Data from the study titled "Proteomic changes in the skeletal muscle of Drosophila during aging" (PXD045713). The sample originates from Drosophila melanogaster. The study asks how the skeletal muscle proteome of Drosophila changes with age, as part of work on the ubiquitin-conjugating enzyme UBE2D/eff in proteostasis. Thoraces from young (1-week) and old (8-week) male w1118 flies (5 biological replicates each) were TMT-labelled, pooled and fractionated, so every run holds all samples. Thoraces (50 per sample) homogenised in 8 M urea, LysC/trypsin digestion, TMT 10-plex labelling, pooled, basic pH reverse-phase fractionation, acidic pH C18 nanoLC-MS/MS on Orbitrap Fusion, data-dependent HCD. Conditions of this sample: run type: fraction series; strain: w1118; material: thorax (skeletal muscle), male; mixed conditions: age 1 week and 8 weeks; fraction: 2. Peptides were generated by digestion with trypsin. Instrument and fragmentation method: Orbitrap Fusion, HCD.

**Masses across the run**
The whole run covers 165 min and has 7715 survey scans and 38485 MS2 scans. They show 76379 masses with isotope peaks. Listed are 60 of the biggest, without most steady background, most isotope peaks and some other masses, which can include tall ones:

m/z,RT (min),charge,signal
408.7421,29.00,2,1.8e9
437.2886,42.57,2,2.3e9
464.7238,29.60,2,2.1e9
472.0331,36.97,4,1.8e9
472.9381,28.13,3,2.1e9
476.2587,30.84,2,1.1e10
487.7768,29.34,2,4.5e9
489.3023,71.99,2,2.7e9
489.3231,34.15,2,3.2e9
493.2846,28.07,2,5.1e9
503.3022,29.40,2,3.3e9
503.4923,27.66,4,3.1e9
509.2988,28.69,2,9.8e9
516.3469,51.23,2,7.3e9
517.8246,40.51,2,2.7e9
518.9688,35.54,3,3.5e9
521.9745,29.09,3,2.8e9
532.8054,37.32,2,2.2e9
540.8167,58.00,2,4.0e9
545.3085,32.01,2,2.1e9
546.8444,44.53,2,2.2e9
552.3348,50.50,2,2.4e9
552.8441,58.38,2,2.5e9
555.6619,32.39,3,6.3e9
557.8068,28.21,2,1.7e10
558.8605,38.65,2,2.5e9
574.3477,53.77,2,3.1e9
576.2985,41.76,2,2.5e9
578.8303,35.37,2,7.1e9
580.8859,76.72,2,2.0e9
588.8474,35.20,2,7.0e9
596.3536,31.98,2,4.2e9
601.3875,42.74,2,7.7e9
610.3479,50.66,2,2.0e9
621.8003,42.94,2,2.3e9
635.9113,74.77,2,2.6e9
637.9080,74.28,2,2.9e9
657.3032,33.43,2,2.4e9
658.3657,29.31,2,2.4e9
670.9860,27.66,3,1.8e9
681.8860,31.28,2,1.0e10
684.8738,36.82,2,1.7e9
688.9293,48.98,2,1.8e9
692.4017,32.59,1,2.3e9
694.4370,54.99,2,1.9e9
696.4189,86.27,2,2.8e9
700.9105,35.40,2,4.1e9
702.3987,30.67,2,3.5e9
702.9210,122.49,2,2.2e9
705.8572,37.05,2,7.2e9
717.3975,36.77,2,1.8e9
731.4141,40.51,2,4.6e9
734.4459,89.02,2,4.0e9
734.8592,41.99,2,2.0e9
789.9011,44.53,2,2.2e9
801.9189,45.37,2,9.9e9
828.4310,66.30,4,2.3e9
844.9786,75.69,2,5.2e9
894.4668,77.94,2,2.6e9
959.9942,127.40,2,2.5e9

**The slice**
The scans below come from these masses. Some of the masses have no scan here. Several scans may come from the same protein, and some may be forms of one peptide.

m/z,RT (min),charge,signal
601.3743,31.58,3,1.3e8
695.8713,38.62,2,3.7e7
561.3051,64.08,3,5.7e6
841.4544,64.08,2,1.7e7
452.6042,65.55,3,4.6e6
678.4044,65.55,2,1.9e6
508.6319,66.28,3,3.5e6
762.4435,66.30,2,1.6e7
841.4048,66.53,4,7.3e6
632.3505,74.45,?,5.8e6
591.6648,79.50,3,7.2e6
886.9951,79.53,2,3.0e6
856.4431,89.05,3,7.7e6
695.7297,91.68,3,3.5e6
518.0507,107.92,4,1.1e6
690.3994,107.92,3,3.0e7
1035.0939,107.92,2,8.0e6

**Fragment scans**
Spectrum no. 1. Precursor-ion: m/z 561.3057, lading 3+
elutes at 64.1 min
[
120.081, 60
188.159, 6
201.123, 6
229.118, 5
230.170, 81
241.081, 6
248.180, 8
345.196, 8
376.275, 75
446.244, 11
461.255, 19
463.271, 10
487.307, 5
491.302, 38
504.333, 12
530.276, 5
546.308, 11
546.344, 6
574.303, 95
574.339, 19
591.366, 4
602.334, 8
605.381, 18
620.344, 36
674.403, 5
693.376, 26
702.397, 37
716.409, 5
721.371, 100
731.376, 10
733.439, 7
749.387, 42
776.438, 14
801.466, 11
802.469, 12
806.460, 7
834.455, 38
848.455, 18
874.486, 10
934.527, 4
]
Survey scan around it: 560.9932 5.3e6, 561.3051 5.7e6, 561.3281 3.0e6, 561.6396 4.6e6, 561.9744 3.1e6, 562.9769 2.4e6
Peaks accounted for:
376.275  y1
491.302  y2
620.344  y3
749.387  y4
848.455  y5
345.196  b1
446.244  b2
574.303  b3
721.371  b4
834.455  b5
602.334  y3-H2O
731.376  y4-H2O
546.308  a3
693.376  a4
806.460  a5
201.123  int VE-CO
229.118  int VE
120.081  F immonium
230.170  tag ion
Proposed peptide: [TMT6plex]-DTQFLVEEDK[TMT6plex]
Match confidence: high
Other contenders: nothing close
Protein: Megalin, isoform A (mgl, A8JTM7)

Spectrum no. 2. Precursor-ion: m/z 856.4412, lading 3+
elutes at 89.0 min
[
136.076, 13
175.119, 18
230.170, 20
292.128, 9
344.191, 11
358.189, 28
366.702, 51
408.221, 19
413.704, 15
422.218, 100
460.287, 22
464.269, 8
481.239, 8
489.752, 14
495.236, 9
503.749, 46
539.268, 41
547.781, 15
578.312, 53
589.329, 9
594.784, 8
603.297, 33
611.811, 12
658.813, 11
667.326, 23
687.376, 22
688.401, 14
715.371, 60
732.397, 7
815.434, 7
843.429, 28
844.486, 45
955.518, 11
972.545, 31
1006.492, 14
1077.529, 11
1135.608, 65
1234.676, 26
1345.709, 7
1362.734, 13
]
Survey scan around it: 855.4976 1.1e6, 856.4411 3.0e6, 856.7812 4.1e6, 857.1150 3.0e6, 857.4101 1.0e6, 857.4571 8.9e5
Peaks accounted for:
175.119  y1
460.287  y4
589.329  y5
688.401  y6
844.486  y8
972.545  y9
1135.608  y10
1234.676  y11
1362.734  y12
464.269  b2
578.312  b3
715.371  b4
358.189  b4(2+)
843.429  b5
422.218  b5(2+)
1006.492  b6
503.749  b6(2+)
1077.529  b7
539.268  b7(2+)
603.297  b8(2+)
667.326  b9(2+)
955.518  y9-NH3
1345.709  y12-NH3
413.704  b5-NH3(2+)
495.236  b6-NH3(2+)
594.784  b8-NH3(2+)
658.813  b9-NH3(2+)
687.376  a4
815.434  a5
292.128  int QY
136.076  Y immonium
230.170  tag ion
Proposed peptide: [TMT6plex]-FSNHQYAQQVYQGVVEATLR
Match confidence: high
Other contenders: nothing close
Protein: Guanine deaminase (DhpD, Q9VMY9)

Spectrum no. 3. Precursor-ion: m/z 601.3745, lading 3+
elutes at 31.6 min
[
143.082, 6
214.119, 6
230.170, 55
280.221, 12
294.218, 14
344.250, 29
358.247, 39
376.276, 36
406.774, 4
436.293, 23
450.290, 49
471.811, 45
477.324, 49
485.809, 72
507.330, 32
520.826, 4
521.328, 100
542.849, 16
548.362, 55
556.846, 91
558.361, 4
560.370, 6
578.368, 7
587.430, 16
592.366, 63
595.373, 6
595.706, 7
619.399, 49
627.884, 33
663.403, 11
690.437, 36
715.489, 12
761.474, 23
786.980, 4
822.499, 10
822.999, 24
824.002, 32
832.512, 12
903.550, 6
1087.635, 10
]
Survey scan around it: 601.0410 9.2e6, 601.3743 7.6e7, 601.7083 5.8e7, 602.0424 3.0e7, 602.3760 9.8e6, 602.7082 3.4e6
Peaks accounted for:
376.276  y1
477.324  y2
548.362  y3
619.399  y4
690.437  y5
761.474  y6
832.512  y7
903.550  y8
1087.635  y10
587.430  b1
294.218  b1(2+)
715.489  b2
358.247  b2(2+)
406.774  b3(2+)
450.290  b4(2+)
485.809  b5(2+)
521.328  b6(2+)
556.846  b7(2+)
592.366  b8(2+)
627.884  b9(2+)
663.403  b10(2+)
595.373  prec-H2O(3+)
595.706  prec-NH3(3+)
143.082  int AA
214.119  int AAA
230.170  tag ion
Proposed peptide: [TMT6plex]-K[TMT6plex]QPSAAAAAATK[TMT6plex]
Match confidence: high
Other contenders: nothing close
Protein: LD07162p (vig, Q9V426)

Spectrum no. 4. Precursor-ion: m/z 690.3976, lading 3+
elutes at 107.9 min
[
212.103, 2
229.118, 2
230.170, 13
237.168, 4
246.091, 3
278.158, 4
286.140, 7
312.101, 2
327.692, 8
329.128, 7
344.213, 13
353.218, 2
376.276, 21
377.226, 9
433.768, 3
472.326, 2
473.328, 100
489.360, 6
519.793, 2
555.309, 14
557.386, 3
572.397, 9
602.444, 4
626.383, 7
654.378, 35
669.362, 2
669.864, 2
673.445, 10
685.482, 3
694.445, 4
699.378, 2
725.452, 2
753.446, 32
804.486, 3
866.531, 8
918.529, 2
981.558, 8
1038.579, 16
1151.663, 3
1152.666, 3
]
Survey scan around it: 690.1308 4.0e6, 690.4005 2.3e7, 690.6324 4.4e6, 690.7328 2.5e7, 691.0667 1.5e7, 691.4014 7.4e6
Peaks accounted for:
376.276  y1
473.328  y2
237.168  y2(2+)
572.397  y3
673.445  y4
804.486  y5
918.529  y6
344.213  b1
555.309  b3
654.378  b4
753.446  b5
866.531  b6
981.558  b7
1038.579  b8
1151.663  b9
626.383  a4
725.452  a5
212.103  int PN
229.118  int LD
246.091  int NM
286.140  int LDG
230.170  tag ion
1152.666  b9 isotope
Proposed peptide: [TMT6plex]-NPNVVLDGLNMTVPK[TMT6plex]
Match confidence: high
Other contenders: nothing close
Protein: Oskyddad, isoform A (osy, Q86P18)

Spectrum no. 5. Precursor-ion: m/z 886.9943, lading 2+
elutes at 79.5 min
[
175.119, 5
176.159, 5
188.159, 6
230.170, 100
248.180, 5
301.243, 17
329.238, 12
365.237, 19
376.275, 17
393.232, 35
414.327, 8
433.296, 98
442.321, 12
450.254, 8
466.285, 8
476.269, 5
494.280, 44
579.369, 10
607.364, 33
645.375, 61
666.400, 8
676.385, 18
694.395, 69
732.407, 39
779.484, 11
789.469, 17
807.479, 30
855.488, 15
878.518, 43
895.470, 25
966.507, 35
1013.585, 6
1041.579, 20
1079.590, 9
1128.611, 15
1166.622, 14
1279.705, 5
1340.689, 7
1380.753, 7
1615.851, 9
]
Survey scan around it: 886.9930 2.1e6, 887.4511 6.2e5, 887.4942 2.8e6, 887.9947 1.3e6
Peaks accounted for:
376.275  y1
433.296  y2
645.375  y4
732.407  y5
895.470  y6
966.507  y7
1079.590  y8
1166.622  y9
1279.705  y10
1380.753  y11
393.232  b1
494.280  b2
607.364  b3
694.395  b4
807.479  b5
878.518  b6
1041.579  b7
1128.611  b8
1340.689  b10
476.269  b2-H2O
676.385  b4-H2O
789.469  b5-H2O
365.237  a1
466.285  a2
579.369  a3
666.400  a4
779.484  a5
1013.585  a7
230.170  tag ion
Proposed peptide: [TMT6plex]-YTLSIAYSPDGK[TMT6plex]
Match confidence: high
Other contenders: nothing close
Protein: Uncharacterized protein (Ski8, Q9XZ19)

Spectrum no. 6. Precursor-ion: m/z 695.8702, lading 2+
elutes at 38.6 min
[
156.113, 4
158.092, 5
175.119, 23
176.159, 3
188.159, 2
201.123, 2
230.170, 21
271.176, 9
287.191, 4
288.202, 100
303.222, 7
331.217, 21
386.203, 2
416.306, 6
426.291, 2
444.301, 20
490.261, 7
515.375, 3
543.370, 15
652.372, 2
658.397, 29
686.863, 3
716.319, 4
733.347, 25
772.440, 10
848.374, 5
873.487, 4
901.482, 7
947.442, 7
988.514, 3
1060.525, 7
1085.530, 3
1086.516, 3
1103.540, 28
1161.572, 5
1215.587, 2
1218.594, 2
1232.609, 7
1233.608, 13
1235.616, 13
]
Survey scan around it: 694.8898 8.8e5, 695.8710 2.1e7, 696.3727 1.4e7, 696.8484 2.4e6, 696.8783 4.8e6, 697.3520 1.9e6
Peaks accounted for:
175.119  y1
288.202  y2
490.261  y4
733.347  y6
848.374  y7
947.442  y8
1060.525  y9
331.217  b1
444.301  b2
543.370  b3
658.397  b4
772.440  b5
901.482  b6
988.514  b7
1103.540  b8
158.092  y1-NH3
271.176  y2-NH3
386.203  y3-NH3
716.319  y6-NH3
426.291  b2-H2O
1085.530  b8-H2O
1086.516  b8-NH3
303.222  a1
416.306  a2
515.375  a3
873.487  a6
686.863  prec-H2O(2+)
230.170  tag ion
Proposed peptide: [TMT6plex]-TIVDNESDLR
Match confidence: high
Other contenders: nothing close
Protein: Megalin, isoform A (mgl, A8JTM7)

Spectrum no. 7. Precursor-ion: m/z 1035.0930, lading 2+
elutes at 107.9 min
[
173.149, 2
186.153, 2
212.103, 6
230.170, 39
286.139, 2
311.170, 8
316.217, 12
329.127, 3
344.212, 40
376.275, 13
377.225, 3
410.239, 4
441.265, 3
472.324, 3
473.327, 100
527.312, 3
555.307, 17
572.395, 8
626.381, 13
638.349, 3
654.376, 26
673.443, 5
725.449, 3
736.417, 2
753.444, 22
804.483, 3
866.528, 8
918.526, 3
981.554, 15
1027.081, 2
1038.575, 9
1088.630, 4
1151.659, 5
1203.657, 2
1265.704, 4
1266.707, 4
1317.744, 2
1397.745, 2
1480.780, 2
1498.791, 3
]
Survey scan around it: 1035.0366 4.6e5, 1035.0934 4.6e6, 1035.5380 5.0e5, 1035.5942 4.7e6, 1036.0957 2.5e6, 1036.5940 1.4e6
Same neutral mass as scan 4, in a different charge state and at about the same time. The peaks in common include scan 4's b8, b9, y1, y2, y3, y4, y5 and y6.
Peaks accounted for:
376.275  y1
473.327  y2
572.395  y3
673.443  y4
804.483  y5
918.526  y6
1088.630  y8
1203.657  y9
344.212  b1
441.265  b2
555.307  b3
654.376  b4
753.444  b5
866.528  b6
981.554  b7
1038.575  b8
1151.659  b9
1265.704  b10
736.417  b5-NH3
316.217  a1
527.312  a3
626.381  a4
725.449  a5
212.103  int PN
286.139  int LDG
311.170  int PNV
410.239  int PNVV
638.349  int PNVVLD
230.170  tag ion
1266.707  b10 isotope
Proposed peptide: [TMT6plex]-NPNVVLDGLNMTVPK[TMT6plex]
Match confidence: high
Other contenders: nothing close
Protein: Oskyddad, isoform A (osy, Q86P18)

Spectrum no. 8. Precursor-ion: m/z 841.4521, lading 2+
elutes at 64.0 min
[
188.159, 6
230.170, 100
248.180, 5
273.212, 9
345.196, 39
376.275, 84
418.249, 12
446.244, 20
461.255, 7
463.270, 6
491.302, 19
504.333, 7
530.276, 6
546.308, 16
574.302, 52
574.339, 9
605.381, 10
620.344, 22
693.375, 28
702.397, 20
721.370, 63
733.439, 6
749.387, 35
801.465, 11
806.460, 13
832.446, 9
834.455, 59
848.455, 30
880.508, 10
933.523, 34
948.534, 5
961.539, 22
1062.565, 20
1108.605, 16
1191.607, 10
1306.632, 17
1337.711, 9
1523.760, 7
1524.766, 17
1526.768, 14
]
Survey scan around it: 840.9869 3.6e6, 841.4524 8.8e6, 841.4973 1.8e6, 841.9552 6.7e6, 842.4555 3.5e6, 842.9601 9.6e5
Same neutral mass as scan 1, in a different charge state and at about the same time. Recurring here: scan 1's b3, b4, b5, y1, y2, y3, y4 and y5.
Peaks accounted for:
376.275  y1
491.302  y2
620.344  y3
749.387  y4
848.455  y5
961.539  y6
1108.605  y7
1337.711  y9
345.196  b1
446.244  b2
574.302  b3
721.370  b4
834.455  b5
933.523  b6
1062.565  b7
1191.607  b8
1306.632  b9
418.249  a2
546.308  a3
693.375  a4
806.460  a5
832.446  prec-H2O(2+)
230.170  tag ion
Proposed peptide: [TMT6plex]-DTQFLVEEDK[TMT6plex]
Match confidence: high
Other contenders: nothing close
Protein: Megalin, isoform A (mgl, A8JTM7)

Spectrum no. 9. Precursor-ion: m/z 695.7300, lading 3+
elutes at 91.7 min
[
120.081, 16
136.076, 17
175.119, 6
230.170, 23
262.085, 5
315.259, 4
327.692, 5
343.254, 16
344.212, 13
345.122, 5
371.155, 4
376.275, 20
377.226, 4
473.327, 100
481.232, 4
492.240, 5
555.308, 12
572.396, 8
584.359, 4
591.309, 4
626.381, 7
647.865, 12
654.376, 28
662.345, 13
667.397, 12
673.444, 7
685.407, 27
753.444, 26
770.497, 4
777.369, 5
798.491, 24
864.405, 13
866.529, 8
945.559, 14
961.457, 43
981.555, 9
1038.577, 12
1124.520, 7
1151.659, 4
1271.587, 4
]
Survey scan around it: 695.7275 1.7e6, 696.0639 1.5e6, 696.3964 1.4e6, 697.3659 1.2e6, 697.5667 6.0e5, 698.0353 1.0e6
Relative to scan 7, this peptide measures about 16.00 Da heavier. Recurring here: scan 7's b6, b7, b8, b9, y1, y2, y3 and y4.
Peaks accounted for:
376.275  y1
473.327  y2
572.396  y3
673.444  y4
344.212  b1
555.308  b3
654.376  b4
753.444  b5
866.529  b6
981.555  b7
1038.577  b8
1151.659  b9
626.381  a4
262.085  int NM[Oxidation]
230.170  tag ion
Proposed peptide: [TMT6plex]-NPNVVLDGLNM[Oxidation]TVPK[TMT6plex]
Match confidence: high
Other contenders: nothing close
Protein: Oskyddad, isoform A (osy, Q86P18)

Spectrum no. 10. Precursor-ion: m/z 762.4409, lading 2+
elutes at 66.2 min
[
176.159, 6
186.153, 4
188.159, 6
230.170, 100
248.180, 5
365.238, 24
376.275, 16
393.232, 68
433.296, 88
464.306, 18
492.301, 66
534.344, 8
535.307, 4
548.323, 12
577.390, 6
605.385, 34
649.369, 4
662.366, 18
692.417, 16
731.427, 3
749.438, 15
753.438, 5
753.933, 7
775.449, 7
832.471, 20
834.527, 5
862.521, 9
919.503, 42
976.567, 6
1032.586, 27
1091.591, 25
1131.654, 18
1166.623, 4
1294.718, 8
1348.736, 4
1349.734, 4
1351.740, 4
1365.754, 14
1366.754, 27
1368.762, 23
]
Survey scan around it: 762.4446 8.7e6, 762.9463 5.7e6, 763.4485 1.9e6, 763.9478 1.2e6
Peaks accounted for:
376.275  y1
433.296  y2
548.323  y3
662.366  y4
775.449  y5
832.471  y6
919.503  y7
1032.586  y8
1131.654  y9
393.232  b1
492.301  b2
605.385  b3
692.417  b4
749.438  b5
862.521  b6
976.567  b7
1091.591  b8
731.427  b5-H2O
365.238  a1
464.306  a2
577.390  a3
834.527  a6
753.438  prec-H2O(2+)
753.933  prec-NH3(2+)
230.170  tag ion
Proposed peptide: [TMT6plex]-YVISGLNDGK[TMT6plex]
Match confidence: high
Other contenders: nothing close
Protein: Uncharacterized protein (Ski8, Q9XZ19)

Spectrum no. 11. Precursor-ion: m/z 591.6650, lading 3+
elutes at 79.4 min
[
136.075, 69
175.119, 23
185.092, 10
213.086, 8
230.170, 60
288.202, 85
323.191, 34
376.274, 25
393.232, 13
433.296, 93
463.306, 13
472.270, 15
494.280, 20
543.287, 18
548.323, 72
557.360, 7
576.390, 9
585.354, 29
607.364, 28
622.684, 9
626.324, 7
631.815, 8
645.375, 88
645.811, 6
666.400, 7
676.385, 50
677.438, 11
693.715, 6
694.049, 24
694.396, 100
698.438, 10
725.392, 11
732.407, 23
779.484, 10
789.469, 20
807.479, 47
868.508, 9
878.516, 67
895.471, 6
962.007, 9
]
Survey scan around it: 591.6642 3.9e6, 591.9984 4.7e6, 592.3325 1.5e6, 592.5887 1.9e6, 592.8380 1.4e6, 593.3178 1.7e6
The same neutral mass as scan 5, at another charge and at about the same time. Recurring here: that scan's b4, b5, b6, y1, y2, y4, y5 and y6.
Peaks accounted for:
376.274  y1
433.296  y2
548.323  y3
645.375  y4
323.191  y4(2+)
732.407  y5
895.471  y6
393.232  b1
494.280  b2
607.364  b3
694.396  b4
807.479  b5
878.516  b6
676.385  b4-H2O
789.469  b5-H2O
666.400  a4
779.484  a5
185.092  int SP
213.086  int PD
136.075  Y immonium
230.170  tag ion
Proposed peptide: [TMT6plex]-YTLSIAYSPDGK[TMT6plex]
Match confidence: high
Other contenders: nothing close
Protein: Uncharacterized protein (Ski8, Q9XZ19)

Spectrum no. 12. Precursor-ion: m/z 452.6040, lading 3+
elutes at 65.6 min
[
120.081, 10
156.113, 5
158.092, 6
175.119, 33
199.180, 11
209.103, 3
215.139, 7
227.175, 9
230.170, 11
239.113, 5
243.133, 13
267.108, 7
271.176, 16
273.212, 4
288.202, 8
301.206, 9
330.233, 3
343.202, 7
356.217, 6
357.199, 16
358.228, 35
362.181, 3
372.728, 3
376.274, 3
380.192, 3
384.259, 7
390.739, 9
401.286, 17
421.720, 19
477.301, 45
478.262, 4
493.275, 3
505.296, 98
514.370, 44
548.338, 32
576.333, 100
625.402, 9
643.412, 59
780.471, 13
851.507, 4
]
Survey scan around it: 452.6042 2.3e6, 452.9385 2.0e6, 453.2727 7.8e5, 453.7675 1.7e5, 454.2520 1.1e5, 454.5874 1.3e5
Peaks accounted for:
175.119  y1
288.202  y2
401.286  y3
514.370  y4
643.412  y5
780.471  y6
390.739  y6(2+)
851.507  y7
301.206  b1
358.228  b2
505.296  b3
576.333  b4
357.199  b5(2+)
421.720  b6(2+)
478.262  b7(2+)
158.092  y1-NH3
271.176  y2-NH3
384.259  y3-NH3
625.402  y5-H2O
273.212  a1
330.233  a2
477.301  a3
548.338  a4
199.180  int LL-CO
209.103  int AH
215.139  int EL-CO
227.175  int LL
239.113  int HE-CO
243.133  int EL
267.108  int HE
356.217  int ELL
362.181  int HEL-H2O
380.192  int HEL
493.275  int HELL
120.081  F immonium
230.170  tag ion
Proposed peptide: [TMT6plex]-AGFAHELLIR
Match confidence: high
Other contenders: nothing close
Protein: Protein real-time (retm, Q9VMD6)

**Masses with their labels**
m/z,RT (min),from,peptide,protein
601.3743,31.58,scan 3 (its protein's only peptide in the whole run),[TMT6plex]-K[TMT6plex]QPSAAAAAATK[TMT6plex],vig (rests on one peptide)
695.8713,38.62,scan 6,[TMT6plex]-TIVDNESDLR,mgl
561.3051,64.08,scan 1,[TMT6plex]-DTQFLVEEDK[TMT6plex],mgl
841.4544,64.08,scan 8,[TMT6plex]-DTQFLVEEDK[TMT6plex],mgl
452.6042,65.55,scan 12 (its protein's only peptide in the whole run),[TMT6plex]-AGFAHELLIR,retm (rests on one peptide)
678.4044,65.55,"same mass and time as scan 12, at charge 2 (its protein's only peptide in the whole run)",[TMT6plex]-AGFAHELLIR,retm (rests on one peptide)
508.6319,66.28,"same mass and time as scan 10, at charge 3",[TMT6plex]-YVISGLNDGK[TMT6plex],Ski8
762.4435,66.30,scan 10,[TMT6plex]-YVISGLNDGK[TMT6plex],Ski8
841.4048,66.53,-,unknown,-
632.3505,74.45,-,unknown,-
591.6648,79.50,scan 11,[TMT6plex]-YTLSIAYSPDGK[TMT6plex],Ski8
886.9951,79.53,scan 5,[TMT6plex]-YTLSIAYSPDGK[TMT6plex],Ski8
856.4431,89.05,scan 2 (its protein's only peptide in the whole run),[TMT6plex]-FSNHQYAQQVYQGVVEATLR,DhpD (rests on one peptide)
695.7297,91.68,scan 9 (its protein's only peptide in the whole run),[TMT6plex]-NPNVVLDGLNM[Oxidation]TVPK[TMT6plex],osy (rests on one peptide)
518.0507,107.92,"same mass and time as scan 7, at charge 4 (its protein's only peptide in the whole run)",[TMT6plex]-NPNVVLDGLNMTVPK[TMT6plex],osy (rests on one peptide)
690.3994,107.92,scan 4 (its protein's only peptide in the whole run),[TMT6plex]-NPNVVLDGLNMTVPK[TMT6plex],osy (rests on one peptide)
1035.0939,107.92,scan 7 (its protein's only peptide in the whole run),[TMT6plex]-NPNVVLDGLNMTVPK[TMT6plex],osy (rests on one peptide)

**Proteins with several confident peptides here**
- Scans 1, 6 and 8: 2 peptides of Megalin, isoform A (mgl, A8JTM7). These scans cover residues 2127-2136 and 4757-4766 of its 4769 residues.
- Scans 5, 10 and 11: 2 peptides of Uncharacterized protein (Ski8, Q9XZ19). These scans cover residues 141-150 and 172-183 of its 331 residues.